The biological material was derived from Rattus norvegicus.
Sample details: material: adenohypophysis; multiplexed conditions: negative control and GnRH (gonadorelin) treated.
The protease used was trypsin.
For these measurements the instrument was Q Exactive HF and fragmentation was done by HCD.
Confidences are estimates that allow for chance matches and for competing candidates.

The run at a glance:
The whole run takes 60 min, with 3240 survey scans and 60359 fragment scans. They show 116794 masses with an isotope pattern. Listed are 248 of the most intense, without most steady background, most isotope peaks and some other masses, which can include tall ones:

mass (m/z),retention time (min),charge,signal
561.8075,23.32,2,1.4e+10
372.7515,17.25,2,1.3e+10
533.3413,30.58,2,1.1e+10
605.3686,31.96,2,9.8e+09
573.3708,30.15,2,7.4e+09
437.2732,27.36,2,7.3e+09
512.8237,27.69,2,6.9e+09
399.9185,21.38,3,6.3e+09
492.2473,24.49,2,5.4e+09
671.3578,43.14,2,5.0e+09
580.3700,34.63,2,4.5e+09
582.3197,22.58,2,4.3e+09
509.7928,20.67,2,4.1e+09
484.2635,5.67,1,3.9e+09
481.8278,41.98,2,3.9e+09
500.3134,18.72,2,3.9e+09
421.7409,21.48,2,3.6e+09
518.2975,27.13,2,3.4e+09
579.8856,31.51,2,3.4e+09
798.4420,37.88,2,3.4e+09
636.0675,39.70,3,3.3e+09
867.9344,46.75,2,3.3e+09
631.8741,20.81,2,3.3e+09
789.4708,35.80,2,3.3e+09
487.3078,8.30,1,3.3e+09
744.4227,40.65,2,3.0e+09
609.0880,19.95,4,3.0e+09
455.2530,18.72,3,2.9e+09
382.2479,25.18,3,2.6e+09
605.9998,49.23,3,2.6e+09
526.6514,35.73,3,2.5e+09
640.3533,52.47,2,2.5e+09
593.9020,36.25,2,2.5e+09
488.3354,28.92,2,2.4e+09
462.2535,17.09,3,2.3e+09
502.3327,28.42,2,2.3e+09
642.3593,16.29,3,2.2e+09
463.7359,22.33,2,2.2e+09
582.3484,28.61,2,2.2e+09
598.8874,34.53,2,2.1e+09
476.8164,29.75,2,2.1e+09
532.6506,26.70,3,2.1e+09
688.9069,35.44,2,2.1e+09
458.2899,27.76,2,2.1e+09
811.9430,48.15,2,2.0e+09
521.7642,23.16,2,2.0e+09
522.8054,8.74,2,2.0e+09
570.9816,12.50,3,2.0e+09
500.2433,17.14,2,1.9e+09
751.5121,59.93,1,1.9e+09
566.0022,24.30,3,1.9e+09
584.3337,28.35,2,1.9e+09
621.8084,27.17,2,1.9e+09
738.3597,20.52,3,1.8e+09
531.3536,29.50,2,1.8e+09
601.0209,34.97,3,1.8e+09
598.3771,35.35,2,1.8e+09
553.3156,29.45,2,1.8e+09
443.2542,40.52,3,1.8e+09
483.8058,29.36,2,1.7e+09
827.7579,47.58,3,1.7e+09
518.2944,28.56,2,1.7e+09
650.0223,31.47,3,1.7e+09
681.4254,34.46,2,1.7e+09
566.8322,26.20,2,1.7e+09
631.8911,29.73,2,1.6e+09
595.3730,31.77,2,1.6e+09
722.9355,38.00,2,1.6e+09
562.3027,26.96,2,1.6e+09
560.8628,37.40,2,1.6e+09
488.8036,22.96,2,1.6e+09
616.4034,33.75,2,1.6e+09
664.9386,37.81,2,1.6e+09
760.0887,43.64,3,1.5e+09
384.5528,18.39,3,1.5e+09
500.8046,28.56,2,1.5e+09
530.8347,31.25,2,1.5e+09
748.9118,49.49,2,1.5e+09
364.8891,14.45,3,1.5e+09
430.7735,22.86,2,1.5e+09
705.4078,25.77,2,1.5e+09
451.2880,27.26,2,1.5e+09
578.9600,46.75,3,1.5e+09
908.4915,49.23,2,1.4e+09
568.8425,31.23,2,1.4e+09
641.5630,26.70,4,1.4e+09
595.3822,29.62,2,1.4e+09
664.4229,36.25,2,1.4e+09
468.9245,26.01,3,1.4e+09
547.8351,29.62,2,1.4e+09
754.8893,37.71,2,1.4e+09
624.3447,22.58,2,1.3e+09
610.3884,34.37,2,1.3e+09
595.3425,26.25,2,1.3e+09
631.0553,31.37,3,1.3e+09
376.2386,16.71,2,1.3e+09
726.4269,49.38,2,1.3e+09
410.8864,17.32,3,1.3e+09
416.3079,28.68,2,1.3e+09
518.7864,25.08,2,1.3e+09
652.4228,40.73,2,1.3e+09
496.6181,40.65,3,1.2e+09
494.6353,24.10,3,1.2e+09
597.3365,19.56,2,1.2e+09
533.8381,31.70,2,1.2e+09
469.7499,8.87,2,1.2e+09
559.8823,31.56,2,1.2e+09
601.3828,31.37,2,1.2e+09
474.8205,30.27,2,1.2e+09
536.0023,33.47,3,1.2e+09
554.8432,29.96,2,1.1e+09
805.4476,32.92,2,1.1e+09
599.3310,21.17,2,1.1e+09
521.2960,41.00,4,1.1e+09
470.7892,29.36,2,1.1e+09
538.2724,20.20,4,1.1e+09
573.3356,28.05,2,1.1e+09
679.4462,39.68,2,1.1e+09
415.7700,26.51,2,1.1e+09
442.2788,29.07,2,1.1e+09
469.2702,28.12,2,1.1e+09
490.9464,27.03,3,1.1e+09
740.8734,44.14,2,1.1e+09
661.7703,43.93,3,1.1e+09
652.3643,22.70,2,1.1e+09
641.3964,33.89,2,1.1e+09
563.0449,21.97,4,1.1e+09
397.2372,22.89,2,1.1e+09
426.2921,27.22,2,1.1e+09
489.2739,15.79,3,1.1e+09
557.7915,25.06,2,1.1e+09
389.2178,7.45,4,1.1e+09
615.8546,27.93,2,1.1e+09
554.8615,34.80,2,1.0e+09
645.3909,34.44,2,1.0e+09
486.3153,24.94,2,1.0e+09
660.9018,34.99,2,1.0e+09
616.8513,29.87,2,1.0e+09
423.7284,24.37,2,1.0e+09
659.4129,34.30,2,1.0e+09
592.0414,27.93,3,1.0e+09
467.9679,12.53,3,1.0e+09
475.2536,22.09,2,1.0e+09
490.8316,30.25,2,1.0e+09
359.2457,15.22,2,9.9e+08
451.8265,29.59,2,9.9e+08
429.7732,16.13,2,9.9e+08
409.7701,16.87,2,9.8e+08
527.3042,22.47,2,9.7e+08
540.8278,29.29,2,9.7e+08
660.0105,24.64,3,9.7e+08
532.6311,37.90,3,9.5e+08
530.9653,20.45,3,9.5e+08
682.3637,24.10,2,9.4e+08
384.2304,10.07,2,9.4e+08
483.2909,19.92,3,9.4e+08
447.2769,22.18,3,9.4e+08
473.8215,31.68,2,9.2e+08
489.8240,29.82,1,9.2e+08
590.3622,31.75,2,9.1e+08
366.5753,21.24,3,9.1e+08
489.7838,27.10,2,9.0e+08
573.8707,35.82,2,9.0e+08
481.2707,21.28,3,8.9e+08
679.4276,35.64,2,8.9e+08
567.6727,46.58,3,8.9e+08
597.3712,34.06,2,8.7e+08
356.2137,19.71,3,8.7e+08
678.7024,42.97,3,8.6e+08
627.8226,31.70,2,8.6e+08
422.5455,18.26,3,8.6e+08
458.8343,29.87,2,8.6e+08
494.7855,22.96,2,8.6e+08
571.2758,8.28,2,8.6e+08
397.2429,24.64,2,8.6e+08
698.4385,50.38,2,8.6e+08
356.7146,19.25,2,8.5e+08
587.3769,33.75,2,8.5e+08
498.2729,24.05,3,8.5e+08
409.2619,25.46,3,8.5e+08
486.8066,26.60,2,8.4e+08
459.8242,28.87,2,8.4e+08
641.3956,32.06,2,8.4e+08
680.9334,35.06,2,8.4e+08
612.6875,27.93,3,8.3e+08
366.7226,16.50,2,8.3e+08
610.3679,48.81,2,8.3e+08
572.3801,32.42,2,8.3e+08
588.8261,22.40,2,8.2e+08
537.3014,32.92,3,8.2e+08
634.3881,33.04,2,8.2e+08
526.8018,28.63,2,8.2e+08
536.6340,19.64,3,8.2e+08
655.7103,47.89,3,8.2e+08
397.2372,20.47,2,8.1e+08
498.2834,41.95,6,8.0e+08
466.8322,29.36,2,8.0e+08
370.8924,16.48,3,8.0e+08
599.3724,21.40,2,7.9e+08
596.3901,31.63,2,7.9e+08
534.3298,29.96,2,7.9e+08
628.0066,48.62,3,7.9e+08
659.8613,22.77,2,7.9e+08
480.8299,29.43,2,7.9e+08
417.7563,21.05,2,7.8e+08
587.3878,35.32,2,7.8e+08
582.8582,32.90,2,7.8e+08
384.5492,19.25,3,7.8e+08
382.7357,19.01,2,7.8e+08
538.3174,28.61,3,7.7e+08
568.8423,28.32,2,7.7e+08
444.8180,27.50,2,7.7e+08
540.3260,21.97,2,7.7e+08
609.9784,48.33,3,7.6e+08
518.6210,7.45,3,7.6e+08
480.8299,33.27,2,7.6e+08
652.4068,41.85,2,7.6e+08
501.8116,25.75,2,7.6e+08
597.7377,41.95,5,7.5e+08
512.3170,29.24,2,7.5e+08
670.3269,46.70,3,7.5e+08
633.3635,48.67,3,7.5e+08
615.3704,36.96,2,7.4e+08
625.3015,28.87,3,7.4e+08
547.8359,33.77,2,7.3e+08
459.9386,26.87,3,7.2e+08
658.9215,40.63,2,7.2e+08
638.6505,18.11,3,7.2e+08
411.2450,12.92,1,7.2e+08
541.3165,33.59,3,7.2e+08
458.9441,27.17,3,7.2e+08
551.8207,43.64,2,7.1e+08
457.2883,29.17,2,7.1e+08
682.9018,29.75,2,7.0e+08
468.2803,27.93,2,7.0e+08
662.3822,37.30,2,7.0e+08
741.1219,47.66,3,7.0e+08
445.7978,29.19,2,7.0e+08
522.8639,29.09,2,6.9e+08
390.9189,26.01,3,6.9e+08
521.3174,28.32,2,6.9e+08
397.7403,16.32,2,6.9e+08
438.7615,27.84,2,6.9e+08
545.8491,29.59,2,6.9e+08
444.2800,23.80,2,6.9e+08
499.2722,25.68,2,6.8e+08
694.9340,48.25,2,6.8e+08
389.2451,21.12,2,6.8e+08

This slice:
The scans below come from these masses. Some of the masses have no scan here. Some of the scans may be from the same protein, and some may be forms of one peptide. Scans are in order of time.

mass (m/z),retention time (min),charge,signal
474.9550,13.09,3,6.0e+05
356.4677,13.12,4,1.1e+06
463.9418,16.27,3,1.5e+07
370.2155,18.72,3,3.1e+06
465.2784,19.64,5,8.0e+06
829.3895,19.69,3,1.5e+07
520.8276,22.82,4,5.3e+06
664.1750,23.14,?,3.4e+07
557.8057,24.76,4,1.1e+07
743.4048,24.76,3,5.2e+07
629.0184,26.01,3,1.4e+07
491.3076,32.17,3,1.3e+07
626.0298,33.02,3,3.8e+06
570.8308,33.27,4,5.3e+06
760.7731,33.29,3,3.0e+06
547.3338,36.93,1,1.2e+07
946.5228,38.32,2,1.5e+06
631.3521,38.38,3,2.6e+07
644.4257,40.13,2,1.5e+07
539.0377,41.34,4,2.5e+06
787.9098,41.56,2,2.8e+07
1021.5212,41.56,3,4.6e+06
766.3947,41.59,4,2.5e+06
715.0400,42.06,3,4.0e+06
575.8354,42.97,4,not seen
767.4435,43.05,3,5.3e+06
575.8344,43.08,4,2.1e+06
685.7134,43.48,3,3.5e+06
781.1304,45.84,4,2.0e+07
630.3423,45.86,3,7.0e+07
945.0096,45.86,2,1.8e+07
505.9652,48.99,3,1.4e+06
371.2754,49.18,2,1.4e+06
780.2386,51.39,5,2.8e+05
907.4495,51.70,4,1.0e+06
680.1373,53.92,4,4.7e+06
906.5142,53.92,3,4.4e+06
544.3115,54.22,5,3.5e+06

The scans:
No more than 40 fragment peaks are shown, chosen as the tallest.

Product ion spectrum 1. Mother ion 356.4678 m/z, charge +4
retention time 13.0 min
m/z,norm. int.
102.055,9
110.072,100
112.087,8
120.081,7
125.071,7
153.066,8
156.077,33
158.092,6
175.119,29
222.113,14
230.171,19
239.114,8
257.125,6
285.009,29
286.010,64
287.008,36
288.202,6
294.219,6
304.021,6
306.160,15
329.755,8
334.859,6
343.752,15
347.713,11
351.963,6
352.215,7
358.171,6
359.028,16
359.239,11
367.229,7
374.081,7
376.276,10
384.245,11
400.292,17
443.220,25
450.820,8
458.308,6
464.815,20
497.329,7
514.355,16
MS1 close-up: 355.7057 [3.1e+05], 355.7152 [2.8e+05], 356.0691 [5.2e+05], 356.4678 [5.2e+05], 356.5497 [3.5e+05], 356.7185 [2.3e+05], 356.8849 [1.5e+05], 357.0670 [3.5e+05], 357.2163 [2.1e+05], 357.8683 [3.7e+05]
Best match: [TMT6plex]-K[TMT6plex]VLEHTTH (prob. 99%)
Annotated peaks:
H immonium: 110.072
y1: 156.077
b4²⁺: 464.815
intact tag: 230.171
b3²⁺: 400.292
b2²⁺: 343.752
E immonium: 102.055
y2-H2O: 239.114
precursor-NH3⁴⁺: 352.215
precursor-H2O⁴⁺: 351.963
y3: 358.171
b1²⁺: 294.219
y2: 257.125

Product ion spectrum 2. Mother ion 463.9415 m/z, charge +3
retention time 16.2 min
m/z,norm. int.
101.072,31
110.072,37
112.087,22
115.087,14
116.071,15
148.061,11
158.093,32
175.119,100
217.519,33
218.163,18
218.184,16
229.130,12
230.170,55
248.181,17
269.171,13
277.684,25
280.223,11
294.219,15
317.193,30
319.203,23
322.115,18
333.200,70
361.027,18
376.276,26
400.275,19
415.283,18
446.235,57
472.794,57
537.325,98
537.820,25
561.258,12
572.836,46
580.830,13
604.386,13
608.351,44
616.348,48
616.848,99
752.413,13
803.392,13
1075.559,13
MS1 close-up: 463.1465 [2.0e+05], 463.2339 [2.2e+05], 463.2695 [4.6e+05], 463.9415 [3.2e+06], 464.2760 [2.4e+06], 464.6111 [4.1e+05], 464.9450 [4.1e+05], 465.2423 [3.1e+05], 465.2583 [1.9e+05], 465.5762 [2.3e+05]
Best match: [TMT6plex]-K[TMT6plex]LEDEAAR (prob. 99%)
Annotated peaks:
y1: 175.119
b5²⁺: 537.325
y4: 446.235
b4²⁺: 472.794
intact tag: 230.170
b6²⁺: 572.836
b7²⁺: 608.351
y1-NH3: 158.093
y3: 317.193
R-NH3 immonium: 112.087
b3²⁺: 415.283
b1²⁺: 294.219
y7: 803.392
y5: 561.258
y2-NH3: 229.130

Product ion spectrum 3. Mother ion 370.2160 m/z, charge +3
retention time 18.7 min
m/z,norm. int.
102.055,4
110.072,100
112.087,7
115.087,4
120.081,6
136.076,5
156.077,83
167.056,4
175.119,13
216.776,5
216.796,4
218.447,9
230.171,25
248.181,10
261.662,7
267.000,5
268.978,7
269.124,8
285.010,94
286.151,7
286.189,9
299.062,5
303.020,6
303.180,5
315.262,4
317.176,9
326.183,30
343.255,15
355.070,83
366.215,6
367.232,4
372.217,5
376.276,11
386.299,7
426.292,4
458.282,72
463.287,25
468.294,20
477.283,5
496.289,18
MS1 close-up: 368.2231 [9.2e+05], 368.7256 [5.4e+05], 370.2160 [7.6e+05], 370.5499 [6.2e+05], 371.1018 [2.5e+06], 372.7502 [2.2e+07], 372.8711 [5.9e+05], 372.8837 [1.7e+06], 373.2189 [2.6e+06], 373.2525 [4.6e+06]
Best match: [TMT6plex]-LDERPIH (prob. 95%)
Annotated peaks:
H immonium: 110.072
y1: 156.077
b2: 458.282
y5²⁺: 326.183
intact tag: 230.171
ERPI internal: 496.289
b1: 343.255
y5-H2O²⁺: 317.176
y4²⁺: 261.662
ER internal: 286.151
R-NH3 immonium: 112.087
y3: 366.215
b6²⁺: 477.283
b4²⁺: 372.217
a1: 315.262
E immonium: 102.055

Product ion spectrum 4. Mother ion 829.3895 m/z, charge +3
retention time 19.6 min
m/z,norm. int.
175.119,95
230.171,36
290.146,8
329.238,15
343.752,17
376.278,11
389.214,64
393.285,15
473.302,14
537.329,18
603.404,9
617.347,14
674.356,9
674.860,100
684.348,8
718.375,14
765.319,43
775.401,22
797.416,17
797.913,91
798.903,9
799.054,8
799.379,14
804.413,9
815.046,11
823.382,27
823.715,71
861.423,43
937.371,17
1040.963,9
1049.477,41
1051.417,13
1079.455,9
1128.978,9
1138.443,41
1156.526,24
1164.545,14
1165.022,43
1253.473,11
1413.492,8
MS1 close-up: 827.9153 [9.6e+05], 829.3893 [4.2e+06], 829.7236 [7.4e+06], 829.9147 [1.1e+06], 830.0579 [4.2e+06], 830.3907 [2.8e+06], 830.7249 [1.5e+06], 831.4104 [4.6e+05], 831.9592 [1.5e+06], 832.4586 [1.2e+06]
Best match: [TMT6plex]-VK[TMT6plex]VC[Carbamidomethyl]QC[Carbamidomethyl]DSNGDC[Carbamidomethyl]TDVDR (prob. 99%)
Annotated peaks:
b7²⁺: 674.860
y1: 175.119
precursor-NH3³⁺: 823.715
y3: 389.214
b11²⁺: 861.423
y6: 765.319
b14²⁺: 1049.477
y10: 1138.443
intact tag: 230.171
precursor-H2O³⁺: 823.382
b16²⁺: 1156.526
b9²⁺: 775.401
b5²⁺: 537.329
b2²⁺: 343.752
y8: 937.371
b1: 329.238
b3²⁺: 393.285
b4²⁺: 473.302
b6²⁺: 617.347
b8²⁺: 718.375
y9: 1051.417
y11: 1253.473
b14-NH3²⁺: 1040.963
y16²⁺: 1079.455
y12: 1413.492
y2: 290.146

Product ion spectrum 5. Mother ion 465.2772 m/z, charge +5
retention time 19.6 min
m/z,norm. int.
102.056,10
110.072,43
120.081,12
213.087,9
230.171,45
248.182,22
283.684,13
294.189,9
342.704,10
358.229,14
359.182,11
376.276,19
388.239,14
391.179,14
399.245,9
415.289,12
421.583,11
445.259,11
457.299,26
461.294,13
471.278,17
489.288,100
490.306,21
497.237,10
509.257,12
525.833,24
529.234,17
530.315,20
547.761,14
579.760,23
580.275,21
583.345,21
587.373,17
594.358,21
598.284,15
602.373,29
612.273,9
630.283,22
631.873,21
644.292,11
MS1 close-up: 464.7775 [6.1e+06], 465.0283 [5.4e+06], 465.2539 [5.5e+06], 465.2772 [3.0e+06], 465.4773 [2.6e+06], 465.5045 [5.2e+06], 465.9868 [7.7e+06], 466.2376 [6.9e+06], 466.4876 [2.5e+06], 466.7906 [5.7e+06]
Best match: [TMT6plex]-VHGPGIQSGTTNK[TMT6plex]PNK[TMT6plex] (prob. 60%)
Annotated peaks:
intact tag: 230.171
H immonium: 110.072
b4-H2O: 602.373
y1: 376.276
y3: 587.373
y3²⁺: 294.189

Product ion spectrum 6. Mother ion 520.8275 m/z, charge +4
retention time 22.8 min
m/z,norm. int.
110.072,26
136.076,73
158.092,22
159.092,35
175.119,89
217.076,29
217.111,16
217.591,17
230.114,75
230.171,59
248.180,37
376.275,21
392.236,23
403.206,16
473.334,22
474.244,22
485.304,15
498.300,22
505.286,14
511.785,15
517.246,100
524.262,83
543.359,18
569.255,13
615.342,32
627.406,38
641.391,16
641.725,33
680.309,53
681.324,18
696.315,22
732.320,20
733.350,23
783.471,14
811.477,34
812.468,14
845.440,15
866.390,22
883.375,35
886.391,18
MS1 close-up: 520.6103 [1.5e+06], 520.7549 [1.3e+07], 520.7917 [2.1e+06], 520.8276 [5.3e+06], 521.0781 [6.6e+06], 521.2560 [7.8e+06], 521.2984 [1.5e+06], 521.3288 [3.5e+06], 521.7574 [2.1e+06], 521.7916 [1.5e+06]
Best match: [TMT6plex]-GRPVLGADTK[TMT6plex]PGPK[TMT6plex] (prob. 90%)
Annotated peaks:
intact tag: 230.171
y4: 627.406
y2: 473.334
b8²⁺: 498.300
y1: 376.275
y6²⁺: 543.359
b10³⁺: 485.304

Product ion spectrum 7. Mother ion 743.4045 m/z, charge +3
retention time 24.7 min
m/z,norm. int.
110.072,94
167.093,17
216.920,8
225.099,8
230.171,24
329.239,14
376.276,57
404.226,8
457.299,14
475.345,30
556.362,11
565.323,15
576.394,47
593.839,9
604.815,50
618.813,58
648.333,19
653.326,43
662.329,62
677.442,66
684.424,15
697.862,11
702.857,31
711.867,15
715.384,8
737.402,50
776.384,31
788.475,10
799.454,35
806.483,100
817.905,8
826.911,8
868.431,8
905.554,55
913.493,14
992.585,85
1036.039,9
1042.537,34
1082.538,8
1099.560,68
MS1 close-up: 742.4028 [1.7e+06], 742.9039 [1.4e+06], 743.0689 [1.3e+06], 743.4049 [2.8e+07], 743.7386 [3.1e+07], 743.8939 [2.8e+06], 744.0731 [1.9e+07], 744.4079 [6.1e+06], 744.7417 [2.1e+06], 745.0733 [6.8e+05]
Best match: [TMT6plex]-VQVQDNEGHSVETTVK[TMT6plex] (prob. 99%)
Annotated peaks:
y5: 806.483
H immonium: 110.072
y7: 992.585
b8: 1099.560
y4: 677.442
b10²⁺: 662.329
b9²⁺: 618.813
y1: 376.276
y6: 905.554
precursor-H2O³⁺: 737.402
y3: 576.394
b10-H2O²⁺: 653.326
b5: 799.454
b7: 1042.537
b11-H2O²⁺: 702.857
b12²⁺: 776.384
y2: 475.345
intact tag: 230.171
b11²⁺: 711.867
y8²⁺: 565.323
b4: 684.424
b2: 457.299
b1: 329.239
b6: 913.493
b3: 556.362
y5-H2O: 788.475
y9²⁺: 593.839
y11²⁺: 715.384
HS internal: 225.099
b13²⁺: 826.911
b13-H2O²⁺: 817.905
b14-H2O²⁺: 868.431
b8-NH3: 1082.538

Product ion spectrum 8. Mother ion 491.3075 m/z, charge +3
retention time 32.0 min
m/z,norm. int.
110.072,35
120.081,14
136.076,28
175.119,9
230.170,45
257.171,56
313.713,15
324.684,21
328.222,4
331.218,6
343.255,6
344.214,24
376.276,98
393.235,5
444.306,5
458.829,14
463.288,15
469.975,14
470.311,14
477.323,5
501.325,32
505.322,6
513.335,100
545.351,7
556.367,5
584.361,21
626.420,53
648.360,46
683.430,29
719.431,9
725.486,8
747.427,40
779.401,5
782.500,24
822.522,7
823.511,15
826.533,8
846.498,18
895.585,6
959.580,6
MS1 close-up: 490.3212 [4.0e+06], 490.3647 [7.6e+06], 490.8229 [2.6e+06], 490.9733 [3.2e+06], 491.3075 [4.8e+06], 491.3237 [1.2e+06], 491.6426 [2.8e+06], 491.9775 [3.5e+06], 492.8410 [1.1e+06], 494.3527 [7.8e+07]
Best match: [TMT6plex]-TIGM[Oxidation]VVIHK[TMT6plex] (prob. 99%)
Annotated peaks:
y2: 513.335
y1: 376.276
y2²⁺: 257.171
y3: 626.420
b4: 648.360
intact tag: 230.170
b5: 747.427
H immonium: 110.072
b3: 501.325
b5-CH4SO: 683.430
b6-CH4SO: 782.500
b4-CH4SO: 584.361
b6: 846.498
y3²⁺: 313.713
precursor-CH4SO³⁺ iso1: 470.311
precursor-CH4SO³⁺: 469.975
a5: 719.431
y4: 725.486
b7: 959.580
b7-CH4SO: 895.585
b1: 331.218
b2: 444.306

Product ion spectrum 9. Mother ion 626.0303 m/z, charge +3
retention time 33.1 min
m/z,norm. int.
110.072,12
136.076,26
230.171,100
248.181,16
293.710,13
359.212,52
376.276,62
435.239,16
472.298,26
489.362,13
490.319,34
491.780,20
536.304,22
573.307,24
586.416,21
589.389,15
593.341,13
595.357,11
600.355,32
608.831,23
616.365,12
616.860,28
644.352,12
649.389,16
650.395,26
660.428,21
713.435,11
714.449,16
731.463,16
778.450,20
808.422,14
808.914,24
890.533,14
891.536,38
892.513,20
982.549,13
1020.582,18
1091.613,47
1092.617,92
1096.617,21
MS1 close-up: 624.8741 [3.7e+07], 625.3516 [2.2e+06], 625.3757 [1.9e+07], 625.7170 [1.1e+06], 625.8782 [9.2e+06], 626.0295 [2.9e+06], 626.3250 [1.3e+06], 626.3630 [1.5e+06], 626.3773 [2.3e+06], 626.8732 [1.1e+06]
Best match: [TMT6plex]-RGEPEALYAAVNK[TMT6plex] (prob. 99%)
Annotated peaks:
intact tag: 230.171
y1: 376.276
y2: 490.319
Y immonium: 136.076
b8²⁺: 573.307
b9²⁺: 608.831
y4: 660.428
b7²⁺: 491.780
b6²⁺: 435.239
y5: 731.463
y3: 589.389
b7: 982.549
b10²⁺: 644.352

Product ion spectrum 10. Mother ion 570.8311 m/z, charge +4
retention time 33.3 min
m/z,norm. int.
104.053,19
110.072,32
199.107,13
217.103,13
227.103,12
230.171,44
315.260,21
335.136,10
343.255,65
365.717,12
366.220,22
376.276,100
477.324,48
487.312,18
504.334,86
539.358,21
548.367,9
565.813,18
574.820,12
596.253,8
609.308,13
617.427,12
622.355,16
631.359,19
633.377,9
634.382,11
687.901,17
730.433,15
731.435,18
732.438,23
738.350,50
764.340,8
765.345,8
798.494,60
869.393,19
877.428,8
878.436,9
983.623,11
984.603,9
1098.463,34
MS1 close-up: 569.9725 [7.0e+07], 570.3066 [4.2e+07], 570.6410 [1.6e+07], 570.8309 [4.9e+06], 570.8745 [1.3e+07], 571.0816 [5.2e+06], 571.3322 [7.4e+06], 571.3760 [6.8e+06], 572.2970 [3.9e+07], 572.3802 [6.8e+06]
Best match: [TMT6plex]-VLEHTTHTLLVGDSATK[TMT6plex] (prob. 90%)
Annotated peaks:
y1: 376.276
y2: 477.324
intact tag: 230.171
H immonium: 110.072
b9²⁺: 631.359
b8-H2O²⁺: 565.813
b10²⁺: 687.901
b9-H2O²⁺: 622.355
b8²⁺: 574.820
y3: 548.367

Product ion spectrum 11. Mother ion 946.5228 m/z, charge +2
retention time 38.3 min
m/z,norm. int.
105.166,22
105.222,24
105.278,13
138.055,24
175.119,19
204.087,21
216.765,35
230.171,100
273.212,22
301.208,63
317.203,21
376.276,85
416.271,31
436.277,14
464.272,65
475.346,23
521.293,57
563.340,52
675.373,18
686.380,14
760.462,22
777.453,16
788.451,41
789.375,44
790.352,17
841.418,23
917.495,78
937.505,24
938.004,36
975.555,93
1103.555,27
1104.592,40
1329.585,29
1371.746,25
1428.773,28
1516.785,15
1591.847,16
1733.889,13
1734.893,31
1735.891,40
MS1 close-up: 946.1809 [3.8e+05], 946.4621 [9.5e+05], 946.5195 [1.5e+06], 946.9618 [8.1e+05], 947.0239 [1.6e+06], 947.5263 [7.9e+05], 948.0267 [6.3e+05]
Best match: [TMT6plex]-AYGPGIEPTGNMVK[TMT6plex] (prob. 99%)
Annotated peaks:
intact tag: 230.171
y7: 975.555
y1: 376.276
b7: 917.495
b2: 464.272
b1: 301.208
b3: 521.293
b6: 788.451
y8: 1104.592
precursor-NH3²⁺: 938.004
y12: 1428.773
y11: 1371.746
y2: 475.346
a1: 273.212
a6: 760.462
b5: 675.373
y5: 777.453
y13: 1591.847
b13: 1516.785
a2: 436.277
y11²⁺: 686.380

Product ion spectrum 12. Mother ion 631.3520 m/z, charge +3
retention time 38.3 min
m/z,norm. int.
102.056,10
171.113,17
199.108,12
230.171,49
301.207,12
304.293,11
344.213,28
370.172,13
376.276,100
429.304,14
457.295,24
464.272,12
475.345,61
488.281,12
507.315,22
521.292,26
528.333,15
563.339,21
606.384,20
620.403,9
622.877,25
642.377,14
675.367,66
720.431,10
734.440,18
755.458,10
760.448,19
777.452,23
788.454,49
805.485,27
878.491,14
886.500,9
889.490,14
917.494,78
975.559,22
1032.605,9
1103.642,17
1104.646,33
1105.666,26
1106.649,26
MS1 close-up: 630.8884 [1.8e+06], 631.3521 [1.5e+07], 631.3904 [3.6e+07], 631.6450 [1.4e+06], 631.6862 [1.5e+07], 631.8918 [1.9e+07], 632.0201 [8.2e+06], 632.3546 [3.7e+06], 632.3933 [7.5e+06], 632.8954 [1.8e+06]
Same neutral mass as scan 11, in a different charge state and at about the same time. Recurring here: scan 11's b3, b5, b6, b7, y1, y2, y5 and y7.
Best match: [TMT6plex]-AYGPGIEPTGNMVK[TMT6plex] (prob. 99%)
Annotated peaks:
y1: 376.276
b7: 917.494
b5: 675.367
y2: 475.345
intact tag: 230.171
b6: 788.454
b3: 521.292
y5: 777.452
y7: 975.559
y3: 606.384
GI internal: 171.113
y6: 878.491
PTGN internal: 370.172
PT internal: 199.108
b1: 301.207
b2: 464.272
y7²⁺: 488.281
E immonium: 102.056
y4: 720.431

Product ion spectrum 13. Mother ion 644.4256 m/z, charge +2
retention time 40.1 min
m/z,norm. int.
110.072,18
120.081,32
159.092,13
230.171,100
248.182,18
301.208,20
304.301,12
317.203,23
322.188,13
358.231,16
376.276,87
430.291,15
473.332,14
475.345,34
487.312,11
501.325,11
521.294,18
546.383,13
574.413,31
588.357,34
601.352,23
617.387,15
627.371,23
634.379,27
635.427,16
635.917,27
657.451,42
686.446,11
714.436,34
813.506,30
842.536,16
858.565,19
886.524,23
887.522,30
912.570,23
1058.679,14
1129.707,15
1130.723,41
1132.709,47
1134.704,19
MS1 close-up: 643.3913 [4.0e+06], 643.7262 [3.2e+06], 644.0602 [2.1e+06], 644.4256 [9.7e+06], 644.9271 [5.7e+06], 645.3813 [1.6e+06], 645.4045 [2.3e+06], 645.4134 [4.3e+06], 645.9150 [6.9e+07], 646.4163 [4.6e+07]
Best match: [TMT6plex]-SLGNIVVK[TMT6plex] (prob. 99%)
Annotated peaks:
intact tag: 230.171
y1: 376.276
b5: 714.436
y2: 475.345
y3: 574.413
b6: 813.506
precursor-NH3²⁺: 635.917
b1: 317.203
b4: 601.352
b7: 912.570
y6: 858.565
precursor-H2O²⁺: 635.427
b2: 430.291
a5: 686.446
b3: 487.312

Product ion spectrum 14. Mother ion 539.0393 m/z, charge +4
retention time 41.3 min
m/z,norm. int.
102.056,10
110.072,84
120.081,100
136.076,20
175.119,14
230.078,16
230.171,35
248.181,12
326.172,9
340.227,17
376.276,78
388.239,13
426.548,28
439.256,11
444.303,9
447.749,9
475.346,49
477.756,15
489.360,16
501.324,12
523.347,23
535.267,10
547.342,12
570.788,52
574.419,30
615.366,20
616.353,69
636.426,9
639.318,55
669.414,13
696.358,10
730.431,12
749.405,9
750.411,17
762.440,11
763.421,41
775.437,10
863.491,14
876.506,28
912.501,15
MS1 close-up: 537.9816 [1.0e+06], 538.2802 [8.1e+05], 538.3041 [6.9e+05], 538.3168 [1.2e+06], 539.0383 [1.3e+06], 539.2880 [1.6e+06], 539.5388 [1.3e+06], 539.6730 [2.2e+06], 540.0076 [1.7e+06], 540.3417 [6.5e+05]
Best match: [TMT6plex]-GTIN[Deamidated]FLHADC[Carbamidomethyl]DK[TMT6plex]FR (prob. 98%)
Annotated peaks:
F immonium: 120.081
H immonium: 110.072
b4: 616.353
y8²⁺: 639.318
y7²⁺: 570.788
b5: 763.421
intact tag: 230.171
y8³⁺: 426.548
b6: 876.506
y3²⁺: 340.227
y5²⁺: 477.756
y1: 175.119
b2: 388.239
b3: 501.324
y6²⁺: 535.267

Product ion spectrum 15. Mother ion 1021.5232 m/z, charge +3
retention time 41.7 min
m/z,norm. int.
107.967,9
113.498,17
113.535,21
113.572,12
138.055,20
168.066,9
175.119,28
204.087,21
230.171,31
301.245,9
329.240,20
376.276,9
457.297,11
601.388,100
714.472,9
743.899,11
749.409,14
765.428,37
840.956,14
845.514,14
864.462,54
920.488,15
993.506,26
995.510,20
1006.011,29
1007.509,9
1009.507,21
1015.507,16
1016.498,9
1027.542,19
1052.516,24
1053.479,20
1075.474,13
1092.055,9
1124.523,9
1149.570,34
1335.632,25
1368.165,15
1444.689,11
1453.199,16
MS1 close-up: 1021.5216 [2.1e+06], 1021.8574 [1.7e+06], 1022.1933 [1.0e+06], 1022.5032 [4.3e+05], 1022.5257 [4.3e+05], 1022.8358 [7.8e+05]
Best match: [TMT6plex]-VQYESSEPADFK[TMT6plex]VDEDGTVYAVR (prob. 99%)
Annotated peaks:
y13²⁺: 864.462
y7: 765.428
b8: 1149.570
intact tag: 230.171
y16²⁺: 1006.011
y1: 175.119
b10: 1335.632
b7: 1052.516
y9: 1009.507
b1: 329.240
b14²⁺: 1027.542
precursor-H2O³⁺: 1015.507
b12²⁺: 920.488
b4: 749.409
b2: 457.297
y10: 1124.523
a1: 301.245
b15²⁺: 1092.055

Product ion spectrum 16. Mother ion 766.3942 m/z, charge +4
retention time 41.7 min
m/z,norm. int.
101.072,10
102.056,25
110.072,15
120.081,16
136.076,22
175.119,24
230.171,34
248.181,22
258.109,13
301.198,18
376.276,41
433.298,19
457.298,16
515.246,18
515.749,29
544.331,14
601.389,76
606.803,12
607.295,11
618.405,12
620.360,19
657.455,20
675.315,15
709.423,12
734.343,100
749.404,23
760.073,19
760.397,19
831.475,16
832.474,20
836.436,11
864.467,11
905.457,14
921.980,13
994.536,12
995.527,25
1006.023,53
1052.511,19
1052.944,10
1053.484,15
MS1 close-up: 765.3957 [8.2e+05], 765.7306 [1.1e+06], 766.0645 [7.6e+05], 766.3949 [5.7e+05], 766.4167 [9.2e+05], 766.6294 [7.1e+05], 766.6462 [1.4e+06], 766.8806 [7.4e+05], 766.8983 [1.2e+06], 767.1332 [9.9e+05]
The same neutral mass as scan 15, in a different charge state and at about the same time. The peaks in common include that scan's b2, b4, b7, y1, y13²⁺ and y16²⁺.
Best match: [TMT6plex]-VQYESSEPADFK[TMT6plex]VDEDGTVYAVR (prob. 90%)
Annotated peaks:
y16²⁺: 1006.023
intact tag: 230.171
E immonium: 102.056
y1: 175.119
b4: 749.404
Y immonium: 136.076
b3: 620.360
b7: 1052.511
b2: 457.298
F immonium: 120.081
b6-H2O: 905.457
y14²⁺: 921.980
b5: 836.436
y13²⁺: 864.467
Q immonium: 101.072

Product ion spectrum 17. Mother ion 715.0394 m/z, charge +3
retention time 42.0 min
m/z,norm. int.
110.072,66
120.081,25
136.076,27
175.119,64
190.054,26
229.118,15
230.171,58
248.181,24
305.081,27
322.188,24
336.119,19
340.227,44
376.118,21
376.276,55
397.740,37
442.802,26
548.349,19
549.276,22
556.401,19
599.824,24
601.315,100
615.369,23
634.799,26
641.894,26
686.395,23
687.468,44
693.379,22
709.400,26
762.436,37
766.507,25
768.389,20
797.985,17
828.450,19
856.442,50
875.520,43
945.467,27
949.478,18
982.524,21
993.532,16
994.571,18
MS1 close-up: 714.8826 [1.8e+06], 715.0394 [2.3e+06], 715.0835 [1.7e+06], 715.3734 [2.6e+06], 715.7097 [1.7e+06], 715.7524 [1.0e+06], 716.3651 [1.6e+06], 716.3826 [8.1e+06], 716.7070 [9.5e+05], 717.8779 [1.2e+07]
Best match: [TMT6plex]-GTINFLHADC[Trioxidation]DK[TMT6plex]FR (prob. 90%)
Annotated peaks:
H immonium: 110.072
y1: 175.119
intact tag: 230.171
y3²⁺: 340.227
b6: 875.520
y4²⁺: 397.740
b5: 762.436
y5: 945.467
y8²⁺: 634.799
F immonium: 120.081
b9²⁺: 599.824
y2: 322.188
b4: 615.369
b7-H2O: 994.571

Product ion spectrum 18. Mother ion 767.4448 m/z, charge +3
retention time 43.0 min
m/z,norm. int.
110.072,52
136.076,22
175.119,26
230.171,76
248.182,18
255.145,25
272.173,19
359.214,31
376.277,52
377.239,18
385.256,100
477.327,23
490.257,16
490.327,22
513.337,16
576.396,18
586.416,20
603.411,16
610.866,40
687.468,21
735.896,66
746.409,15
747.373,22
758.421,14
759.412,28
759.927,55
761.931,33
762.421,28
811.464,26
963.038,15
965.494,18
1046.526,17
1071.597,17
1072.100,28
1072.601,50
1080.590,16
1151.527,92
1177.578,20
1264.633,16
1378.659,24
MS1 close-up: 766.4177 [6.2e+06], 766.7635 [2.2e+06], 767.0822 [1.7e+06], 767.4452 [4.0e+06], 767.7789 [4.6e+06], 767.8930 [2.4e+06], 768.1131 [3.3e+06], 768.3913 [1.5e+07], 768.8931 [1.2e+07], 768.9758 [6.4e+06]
Best match: [TMT6plex]-FLIYAQDK[TMT6plex]ETQEK[TMT6plex] (prob. 90%)
Annotated peaks:
intact tag: 230.171
y1: 376.277
y6²⁺: 610.866
y9-NH3²⁺: 759.412
Y immonium: 136.076
b2: 490.327
b1: 377.239
b7: 1080.590
b3: 603.411
b12²⁺: 963.038
Probably co-isolated: [TMT6plex]-EMGEAFAADIPR, charge 2, m/z 768.39; its peaks: y1 175.119, y2 272.173, y3 385.256, b2 490.257, y10 1046.526, b9 1151.527, y11 1177.578

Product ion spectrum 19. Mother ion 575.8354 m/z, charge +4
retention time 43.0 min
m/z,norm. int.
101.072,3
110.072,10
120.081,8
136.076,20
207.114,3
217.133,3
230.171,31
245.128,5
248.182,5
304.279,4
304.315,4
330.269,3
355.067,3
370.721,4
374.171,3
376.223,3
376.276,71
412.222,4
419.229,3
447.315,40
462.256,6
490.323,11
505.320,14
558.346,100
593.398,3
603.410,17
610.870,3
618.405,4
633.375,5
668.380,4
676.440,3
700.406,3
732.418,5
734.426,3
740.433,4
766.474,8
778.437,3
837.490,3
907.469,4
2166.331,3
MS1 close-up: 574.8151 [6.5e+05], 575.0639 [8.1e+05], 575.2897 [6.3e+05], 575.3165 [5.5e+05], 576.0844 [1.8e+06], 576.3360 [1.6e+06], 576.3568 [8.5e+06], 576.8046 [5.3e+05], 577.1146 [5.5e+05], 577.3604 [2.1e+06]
The same neutral mass as scan 18, in a different charge state and at about the same time. The peaks in common include that scan's b2, b3, y1 and y6²⁺.
Best match: [TMT6plex]-FLIYAQDK[TMT6plex]ETQEK[TMT6plex] (prob. 99%)
Annotated peaks:
y1: 376.276
intact tag: 230.171
Y immonium: 136.076
b3: 603.410
y2: 505.320
b2: 490.323
b4: 766.474
F immonium: 120.081
y3: 633.375
y8²⁺: 732.418
y7²⁺: 668.380
y6²⁺: 610.870
y4: 734.426
Q immonium: 101.072

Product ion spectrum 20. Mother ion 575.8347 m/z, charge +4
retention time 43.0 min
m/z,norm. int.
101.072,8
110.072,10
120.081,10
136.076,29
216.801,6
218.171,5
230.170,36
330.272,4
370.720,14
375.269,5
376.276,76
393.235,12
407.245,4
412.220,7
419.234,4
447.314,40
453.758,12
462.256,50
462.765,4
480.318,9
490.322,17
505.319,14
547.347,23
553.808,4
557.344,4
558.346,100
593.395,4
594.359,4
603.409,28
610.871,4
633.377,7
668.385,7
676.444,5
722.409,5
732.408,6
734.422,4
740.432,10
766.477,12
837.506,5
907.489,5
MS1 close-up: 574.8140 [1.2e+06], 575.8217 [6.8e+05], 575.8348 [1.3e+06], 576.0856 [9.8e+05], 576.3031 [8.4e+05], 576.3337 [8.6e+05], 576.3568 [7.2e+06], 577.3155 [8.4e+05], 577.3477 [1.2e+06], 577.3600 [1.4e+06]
Same precursor as scan 19 and at about the same time. The peaks in common include scan 19's b4, y1, y2, y3, y4, y6²⁺, y7²⁺ and y8²⁺.
Best match: [TMT6plex]-FLIYAQDK[TMT6plex]ETQEK[TMT6plex] (prob. 99%)
Annotated peaks:
y1: 376.276
intact tag: 230.170
Y immonium: 136.076
b3: 603.409
b2: 490.322
y2: 505.319
b4: 766.477
F immonium: 120.081
Q immonium: 101.072
y3: 633.377
y7²⁺: 668.385
y8²⁺: 732.408
b5: 837.506
y6²⁺: 610.871
y4: 734.422

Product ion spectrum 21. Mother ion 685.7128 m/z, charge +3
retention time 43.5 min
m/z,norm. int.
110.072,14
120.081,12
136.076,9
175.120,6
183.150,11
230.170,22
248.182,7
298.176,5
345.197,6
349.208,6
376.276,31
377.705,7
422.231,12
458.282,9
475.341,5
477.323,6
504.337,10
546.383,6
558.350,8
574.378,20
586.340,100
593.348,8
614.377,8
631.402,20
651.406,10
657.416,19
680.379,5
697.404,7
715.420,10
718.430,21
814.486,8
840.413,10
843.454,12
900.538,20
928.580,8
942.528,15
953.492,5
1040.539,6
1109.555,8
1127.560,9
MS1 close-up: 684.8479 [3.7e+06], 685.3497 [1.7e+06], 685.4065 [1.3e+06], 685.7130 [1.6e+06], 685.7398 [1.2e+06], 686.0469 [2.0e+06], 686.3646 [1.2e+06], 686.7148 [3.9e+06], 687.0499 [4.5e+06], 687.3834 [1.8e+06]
Best match: [TMT6plex]-TYVSC[Carbamidomethyl]LSSPLSGPTK[TMT6plex] (prob. 99%)
Annotated peaks:
y1: 376.276
intact tag: 230.170
y5: 718.430
y4: 631.402
y3: 574.378
b5: 840.413
Y immonium: 136.076
b8: 1127.560
y6-NH3: 814.486
y7: 928.580
b8-H2O: 1109.555
y4-NH3: 614.377
b3: 593.348
b7: 1040.539
y2: 477.323
SPL internal: 298.176
b6: 953.492
b4: 680.379

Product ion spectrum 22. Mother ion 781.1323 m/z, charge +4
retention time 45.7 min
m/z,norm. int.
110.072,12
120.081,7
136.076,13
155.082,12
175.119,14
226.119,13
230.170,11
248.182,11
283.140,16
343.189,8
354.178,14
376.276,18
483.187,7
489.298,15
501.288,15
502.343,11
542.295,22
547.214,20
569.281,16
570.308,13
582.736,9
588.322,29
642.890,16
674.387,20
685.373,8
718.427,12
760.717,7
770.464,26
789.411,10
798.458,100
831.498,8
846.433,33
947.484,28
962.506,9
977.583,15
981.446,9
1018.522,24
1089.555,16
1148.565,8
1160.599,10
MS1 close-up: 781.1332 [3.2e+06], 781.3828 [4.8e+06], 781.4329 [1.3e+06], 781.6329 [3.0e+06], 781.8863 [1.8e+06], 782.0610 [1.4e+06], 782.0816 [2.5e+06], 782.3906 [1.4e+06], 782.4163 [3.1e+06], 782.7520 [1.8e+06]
Best match: [TMT6plex]-VGDSPIPGAGAYADDM[Oxidation]AGAAAATGDGDTLLR (prob. 90%)
Annotated peaks:
b6: 798.458
y8: 846.433
b4: 588.322
y9: 947.484
a6: 770.464
y10: 1018.522
y6: 674.387
y11: 1089.555
PGAG internal: 283.140
b3: 501.288
y1: 175.119
PGAGA internal: 354.178
PGA internal: 226.119
Y immonium: 136.076
b4-H2O: 570.308
PG internal: 155.082
intact tag: 230.170
y12: 1160.599
y7: 789.411
b5: 685.373

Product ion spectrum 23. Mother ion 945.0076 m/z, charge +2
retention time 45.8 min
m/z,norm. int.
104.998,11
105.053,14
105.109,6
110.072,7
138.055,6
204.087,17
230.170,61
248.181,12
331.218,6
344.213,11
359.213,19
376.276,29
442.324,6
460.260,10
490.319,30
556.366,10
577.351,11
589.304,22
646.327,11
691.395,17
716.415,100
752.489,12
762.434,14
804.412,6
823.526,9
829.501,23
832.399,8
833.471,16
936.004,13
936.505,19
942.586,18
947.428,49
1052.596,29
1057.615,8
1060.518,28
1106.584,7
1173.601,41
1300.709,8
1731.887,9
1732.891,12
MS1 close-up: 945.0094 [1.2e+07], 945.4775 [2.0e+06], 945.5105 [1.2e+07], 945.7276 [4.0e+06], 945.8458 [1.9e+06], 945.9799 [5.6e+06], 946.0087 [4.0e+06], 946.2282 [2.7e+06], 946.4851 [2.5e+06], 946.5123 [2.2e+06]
Best match: [TMT6plex]-ETEGWDILPENK[TMT6plex] (prob. 99%)
Annotated peaks:
y4: 716.415
intact tag: 230.170
b6: 947.428
b8: 1173.601
y2: 490.319
y1: 376.276
b7: 1060.518
y5: 829.501
b3: 589.304
precursor-NH3²⁺: 936.505
b1: 359.213
y6: 942.586
precursor-H2O²⁺: 936.004
b4: 646.327
b2: 460.260
b5: 832.399
y7: 1057.615
y9: 1300.709
a1: 331.218
a5: 804.412

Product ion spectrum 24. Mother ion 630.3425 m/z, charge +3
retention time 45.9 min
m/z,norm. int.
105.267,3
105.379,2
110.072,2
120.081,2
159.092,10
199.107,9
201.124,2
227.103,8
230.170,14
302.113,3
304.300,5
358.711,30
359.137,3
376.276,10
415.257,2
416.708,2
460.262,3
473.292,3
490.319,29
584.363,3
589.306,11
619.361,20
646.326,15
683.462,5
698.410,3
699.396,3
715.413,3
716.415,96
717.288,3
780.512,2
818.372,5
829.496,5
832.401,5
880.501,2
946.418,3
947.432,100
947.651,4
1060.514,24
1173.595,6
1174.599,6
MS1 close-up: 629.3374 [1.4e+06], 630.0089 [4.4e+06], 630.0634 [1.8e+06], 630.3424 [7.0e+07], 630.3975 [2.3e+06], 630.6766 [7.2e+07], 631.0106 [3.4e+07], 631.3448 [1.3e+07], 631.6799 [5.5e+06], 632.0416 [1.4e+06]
The same neutral mass as scan 23, at another charge and at about the same time. Recurring here: scan 23's b5, b6, b7, b8, y1, y2, y4 and y5.
Best match: [TMT6plex]-ETEGWDILPENK[TMT6plex] (prob. 99%)
Annotated peaks:
b6: 947.432
y4: 716.415
y4²⁺: 358.711
y2: 490.319
b7: 1060.514
y3: 619.361
b4: 646.326
intact tag: 230.170
b3: 589.306
W immonium: 159.092
y1: 376.276
PE-CO internal: 199.107
PE internal: 227.103
b8 iso1: 1174.599
b8: 1173.595
b5: 832.401
y5: 829.496
WD internal: 302.113
y4-NH3: 699.396
GWD internal: 359.137
y4-H2O: 698.410
b2: 460.262
y2-NH3: 473.292
y5²⁺: 415.257

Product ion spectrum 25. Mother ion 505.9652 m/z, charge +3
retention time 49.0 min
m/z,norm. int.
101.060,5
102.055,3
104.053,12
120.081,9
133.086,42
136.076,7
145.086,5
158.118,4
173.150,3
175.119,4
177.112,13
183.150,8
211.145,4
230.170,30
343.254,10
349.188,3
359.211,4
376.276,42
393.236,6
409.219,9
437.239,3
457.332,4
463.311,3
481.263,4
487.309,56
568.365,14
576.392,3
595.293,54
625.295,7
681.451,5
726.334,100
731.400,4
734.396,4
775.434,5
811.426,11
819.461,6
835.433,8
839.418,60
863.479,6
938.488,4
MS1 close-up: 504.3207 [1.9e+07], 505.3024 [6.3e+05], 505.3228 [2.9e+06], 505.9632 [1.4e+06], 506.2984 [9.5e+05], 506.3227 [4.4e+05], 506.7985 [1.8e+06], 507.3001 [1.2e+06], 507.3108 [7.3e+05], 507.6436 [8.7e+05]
Best match: [TMT6plex]-LPQLPITN[Deamidated]FSR (prob. 55%)
Annotated peaks:
intact tag: 230.170
b3: 568.365
b1: 343.254
y3: 409.219
F immonium: 120.081
y7: 835.433
y5: 625.295
b4: 681.451
y1: 175.119

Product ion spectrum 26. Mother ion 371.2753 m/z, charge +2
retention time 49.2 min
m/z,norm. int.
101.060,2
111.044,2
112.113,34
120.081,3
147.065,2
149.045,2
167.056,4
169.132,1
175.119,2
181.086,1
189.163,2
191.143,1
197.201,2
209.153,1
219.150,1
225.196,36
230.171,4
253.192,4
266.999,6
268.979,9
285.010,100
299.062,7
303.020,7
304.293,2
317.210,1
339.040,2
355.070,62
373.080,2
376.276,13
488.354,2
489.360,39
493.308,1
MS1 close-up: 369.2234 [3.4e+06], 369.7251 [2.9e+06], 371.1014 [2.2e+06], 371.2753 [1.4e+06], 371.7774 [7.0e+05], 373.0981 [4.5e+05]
Best match: unknown

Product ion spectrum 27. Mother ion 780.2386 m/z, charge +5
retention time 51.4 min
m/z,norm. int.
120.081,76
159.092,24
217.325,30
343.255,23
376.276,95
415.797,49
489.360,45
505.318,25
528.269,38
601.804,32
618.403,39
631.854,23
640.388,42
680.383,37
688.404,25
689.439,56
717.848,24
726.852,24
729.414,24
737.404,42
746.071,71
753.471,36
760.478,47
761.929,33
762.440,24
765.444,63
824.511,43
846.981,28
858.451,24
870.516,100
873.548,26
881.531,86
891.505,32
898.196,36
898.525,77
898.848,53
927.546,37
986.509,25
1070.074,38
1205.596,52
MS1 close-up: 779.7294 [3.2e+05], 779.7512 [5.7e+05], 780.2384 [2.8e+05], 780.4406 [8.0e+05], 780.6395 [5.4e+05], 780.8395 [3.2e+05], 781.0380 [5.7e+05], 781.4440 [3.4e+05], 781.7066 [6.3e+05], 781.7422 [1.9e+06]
Best match: [TMT6plex]-YSVTGPGADQPPTGIFIINPISGQLSVTK[TMT6plex]PLDR (prob. 60%)
Annotated peaks:
y14²⁺: 870.516
y23³⁺ iso1: 898.525
F immonium: 120.081
y12²⁺: 765.444
b10: 1205.596
b5: 737.404
y15²⁺: 927.546
b4: 680.383
y23³⁺: 898.196

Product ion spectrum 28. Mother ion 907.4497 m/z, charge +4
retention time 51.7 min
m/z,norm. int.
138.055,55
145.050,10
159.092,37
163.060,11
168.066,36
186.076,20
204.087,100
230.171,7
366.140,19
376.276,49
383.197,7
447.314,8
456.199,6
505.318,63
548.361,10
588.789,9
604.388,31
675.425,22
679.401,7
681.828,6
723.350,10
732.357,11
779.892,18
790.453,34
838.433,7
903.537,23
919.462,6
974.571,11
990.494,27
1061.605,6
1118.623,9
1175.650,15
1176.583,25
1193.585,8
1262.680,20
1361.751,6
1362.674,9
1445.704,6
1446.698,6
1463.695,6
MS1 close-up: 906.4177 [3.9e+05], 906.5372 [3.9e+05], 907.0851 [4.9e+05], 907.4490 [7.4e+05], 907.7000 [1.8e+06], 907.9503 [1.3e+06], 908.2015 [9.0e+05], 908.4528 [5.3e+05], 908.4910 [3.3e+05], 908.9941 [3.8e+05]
Best match: none found

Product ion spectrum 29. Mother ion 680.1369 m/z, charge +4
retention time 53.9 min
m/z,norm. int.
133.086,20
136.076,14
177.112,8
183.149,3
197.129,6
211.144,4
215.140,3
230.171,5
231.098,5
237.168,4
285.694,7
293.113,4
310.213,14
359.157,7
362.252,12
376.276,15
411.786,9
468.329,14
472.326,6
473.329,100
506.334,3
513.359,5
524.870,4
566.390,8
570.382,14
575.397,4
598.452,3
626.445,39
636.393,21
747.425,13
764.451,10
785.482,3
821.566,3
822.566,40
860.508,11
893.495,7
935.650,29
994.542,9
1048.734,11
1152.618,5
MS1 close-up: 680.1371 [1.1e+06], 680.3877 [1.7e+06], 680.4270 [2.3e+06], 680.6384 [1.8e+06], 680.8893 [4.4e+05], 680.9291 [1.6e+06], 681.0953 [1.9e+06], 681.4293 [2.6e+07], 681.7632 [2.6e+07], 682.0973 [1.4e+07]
Best match: [TMT6plex]-FLEAGIYEVPIVITDSGNPPK[TMT6plex] (prob. 90%)
Annotated peaks:
y2: 473.329
y1: 376.276
VPI internal: 310.213
y3: 570.382
Y immonium: 136.076
b5: 747.425
b6: 860.508
y3²⁺: 285.694
b8: 1152.618
intact tag: 230.171
y2²⁺: 237.168

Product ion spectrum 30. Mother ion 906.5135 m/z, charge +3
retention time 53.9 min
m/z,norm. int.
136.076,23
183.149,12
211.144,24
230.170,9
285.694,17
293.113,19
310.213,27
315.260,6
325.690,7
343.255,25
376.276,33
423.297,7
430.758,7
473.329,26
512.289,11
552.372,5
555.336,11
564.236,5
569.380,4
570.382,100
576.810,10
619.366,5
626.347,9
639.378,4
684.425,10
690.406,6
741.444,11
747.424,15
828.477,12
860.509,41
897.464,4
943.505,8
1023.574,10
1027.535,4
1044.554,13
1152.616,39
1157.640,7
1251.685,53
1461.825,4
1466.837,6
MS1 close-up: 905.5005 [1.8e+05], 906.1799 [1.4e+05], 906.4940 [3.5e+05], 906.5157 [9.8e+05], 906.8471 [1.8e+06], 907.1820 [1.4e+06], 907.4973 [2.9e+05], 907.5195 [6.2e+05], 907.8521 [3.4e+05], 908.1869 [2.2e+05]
The same neutral mass as scan 29, in a different charge state and at about the same time. Shared peaks include scan 29's b5, b6, b8, y1, y2, y3 and y3²⁺.
Best match: [TMT6plex]-FLEAGIYEVPIVITDSGNPPK[TMT6plex] (prob. 98%)
Annotated peaks:
y3: 570.382
b9: 1251.685
b6: 860.509
b8: 1152.616
y1: 376.276
VPI internal: 310.213
y2: 473.329
PI internal: 211.144
Y immonium: 136.076
YE internal: 293.113
y3²⁺: 285.694
b5: 747.424
y8: 1044.554
PI-CO internal: 183.149
y6: 828.477
y5: 741.444
y4: 684.425
b7: 1023.574
intact tag: 230.170
y7: 943.505
y9: 1157.640
PIVI internal: 423.297
y12: 1466.837
b4: 690.406
b3: 619.366
y3-H2O: 552.372
b11: 1461.825
y8-NH3: 1027.535

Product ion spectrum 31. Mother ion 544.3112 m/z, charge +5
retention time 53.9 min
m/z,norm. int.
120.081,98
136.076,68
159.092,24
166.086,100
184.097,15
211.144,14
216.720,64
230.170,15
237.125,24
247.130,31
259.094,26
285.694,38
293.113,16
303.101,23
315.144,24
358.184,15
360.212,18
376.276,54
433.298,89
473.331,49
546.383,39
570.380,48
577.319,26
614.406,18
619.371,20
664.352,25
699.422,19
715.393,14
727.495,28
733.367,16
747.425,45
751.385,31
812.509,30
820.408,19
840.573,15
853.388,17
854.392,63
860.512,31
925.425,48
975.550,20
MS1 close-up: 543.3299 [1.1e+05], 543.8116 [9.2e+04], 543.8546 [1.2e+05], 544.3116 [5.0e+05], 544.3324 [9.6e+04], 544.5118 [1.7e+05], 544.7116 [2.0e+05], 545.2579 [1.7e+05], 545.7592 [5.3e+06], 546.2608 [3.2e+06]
Same neutral mass as scan 30, in a different charge state and at about the same time. Shared peaks include scan 30's b3, b5, b6, y1, y2, y3 and y3²⁺.
Best match: [TMT6plex]-FLEAGIYEVPIVITDSGNPPK[TMT6plex] (prob. 90%)
Annotated peaks:
F immonium: 120.081
Y immonium: 136.076
y1: 376.276
y2: 473.331
y3: 570.380
b5: 747.425
y3²⁺: 285.694
b6: 860.512
b3: 619.371
intact tag: 230.170

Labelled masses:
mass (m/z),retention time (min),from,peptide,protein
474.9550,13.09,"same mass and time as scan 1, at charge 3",[TMT6plex]-K[TMT6plex]VLEHTTH,Aga
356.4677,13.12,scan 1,[TMT6plex]-K[TMT6plex]VLEHTTH,Aga
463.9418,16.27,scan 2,[TMT6plex]-K[TMT6plex]LEDEAAR,Itsn2
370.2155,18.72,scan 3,[TMT6plex]-LDERPIH,Cdh2
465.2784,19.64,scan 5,[TMT6plex]-VHGPGIQSGTTNK[TMT6plex]PNK[TMT6plex] (uncertain),"Flna, if the peptide is right"
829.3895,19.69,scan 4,[TMT6plex]-VK[TMT6plex]VC[Carbamidomethyl]QC[Carbamidomethyl]DSNGDC[Carbamidomethyl]TDVDR,Cdh2
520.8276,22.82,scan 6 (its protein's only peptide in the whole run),[TMT6plex]-GRPVLGADTK[TMT6plex]PGPK[TMT6plex],Kdm3b (rests on one peptide)
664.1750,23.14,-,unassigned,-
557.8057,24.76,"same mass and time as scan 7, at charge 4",[TMT6plex]-VQVQDNEGHSVETTVK[TMT6plex],Flna
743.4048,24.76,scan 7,[TMT6plex]-VQVQDNEGHSVETTVK[TMT6plex],Flna
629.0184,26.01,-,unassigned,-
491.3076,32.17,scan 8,[TMT6plex]-TIGM[Oxidation]VVIHK[TMT6plex],Aga
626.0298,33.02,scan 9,[TMT6plex]-RGEPEALYAAVNK[TMT6plex],Itsn2
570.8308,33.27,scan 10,[TMT6plex]-VLEHTTHTLLVGDSATK[TMT6plex],Aga
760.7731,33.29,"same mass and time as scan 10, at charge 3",[TMT6plex]-VLEHTTHTLLVGDSATK[TMT6plex],Aga
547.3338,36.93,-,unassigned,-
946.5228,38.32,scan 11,[TMT6plex]-AYGPGIEPTGNMVK[TMT6plex],Flna
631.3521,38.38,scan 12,[TMT6plex]-AYGPGIEPTGNMVK[TMT6plex],Flna
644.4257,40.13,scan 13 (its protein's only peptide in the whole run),[TMT6plex]-SLGNIVVK[TMT6plex],Acss3 (rests on one peptide)
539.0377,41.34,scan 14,[TMT6plex]-GTIN[Deamidated]FLHADC[Carbamidomethyl]DK[TMT6plex]FR,Erp44
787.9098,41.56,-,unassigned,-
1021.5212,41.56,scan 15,[TMT6plex]-VQYESSEPADFK[TMT6plex]VDEDGTVYAVR,Cdh2
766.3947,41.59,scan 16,[TMT6plex]-VQYESSEPADFK[TMT6plex]VDEDGTVYAVR,Cdh2
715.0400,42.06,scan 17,[TMT6plex]-GTINFLHADC[Trioxidation]DK[TMT6plex]FR,Erp44
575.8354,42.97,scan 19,[TMT6plex]-FLIYAQDK[TMT6plex]ETQEK[TMT6plex],Cdh2
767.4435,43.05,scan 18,[TMT6plex]-FLIYAQDK[TMT6plex]ETQEK[TMT6plex],Cdh2
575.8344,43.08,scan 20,[TMT6plex]-FLIYAQDK[TMT6plex]ETQEK[TMT6plex],Cdh2
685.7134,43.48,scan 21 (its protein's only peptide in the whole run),[TMT6plex]-TYVSC[Carbamidomethyl]LSSPLSGPTK[TMT6plex],Akap1 (rests on one peptide)
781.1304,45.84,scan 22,[TMT6plex]-VGDSPIPGAGAYADDM[Oxidation]AGAAAATGDGDTLLR,Aga
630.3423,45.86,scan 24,[TMT6plex]-ETEGWDILPENK[TMT6plex],Dnpep
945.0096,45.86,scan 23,[TMT6plex]-ETEGWDILPENK[TMT6plex],Dnpep
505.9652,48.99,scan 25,[TMT6plex]-LPQLPITN[Deamidated]FSR (uncertain),"Flna, if the peptide is right"
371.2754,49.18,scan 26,unassigned,-
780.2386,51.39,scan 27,[TMT6plex]-YSVTGPGADQPPTGIFIINPISGQLSVTK[TMT6plex]PLDR (uncertain),"Cdh2, if the peptide is right"
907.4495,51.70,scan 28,unassigned,-
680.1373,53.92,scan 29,[TMT6plex]-FLEAGIYEVPIVITDSGNPPK[TMT6plex],Cdh2
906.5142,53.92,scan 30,[TMT6plex]-FLEAGIYEVPIVITDSGNPPK[TMT6plex],Cdh2
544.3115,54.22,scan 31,[TMT6plex]-FLEAGIYEVPIVITDSGNPPK[TMT6plex],Cdh2

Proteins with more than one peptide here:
- Scans 1, 8, 10 and 22: 4 peptides of N(4)-(Beta-N-acetylglucosaminyl)-L-asparaginase (Aga, P30919). These scans cover residues 117-134, 205-213 and 234-264 of its 345 residues.
- Scans 2 and 9: 2 peptides of Intersectin 2 (Itsn2, A0A8I6A8K6). These scans cover residues 721-728 and 980-992 of its 1716 residues.
- Scans 3, 4, 15, 16, 18, 19, 20, 29, 30 and 31: 5 peptides of Cadherin-2 (Cdh2, Q9Z1Y3). These scans cover residues 69-91, 102-114, 670-690, 698-714 and 809-815 of its 906 residues. Scan 27 may belong here too.
- Scans 7, 11 and 12: 2 peptides of Filamin A (Flna, A0A8I5ZV49). These scans cover residues 286-299 and 709-724 of its 2647 residues. Scans 5 and 25 may belong here too.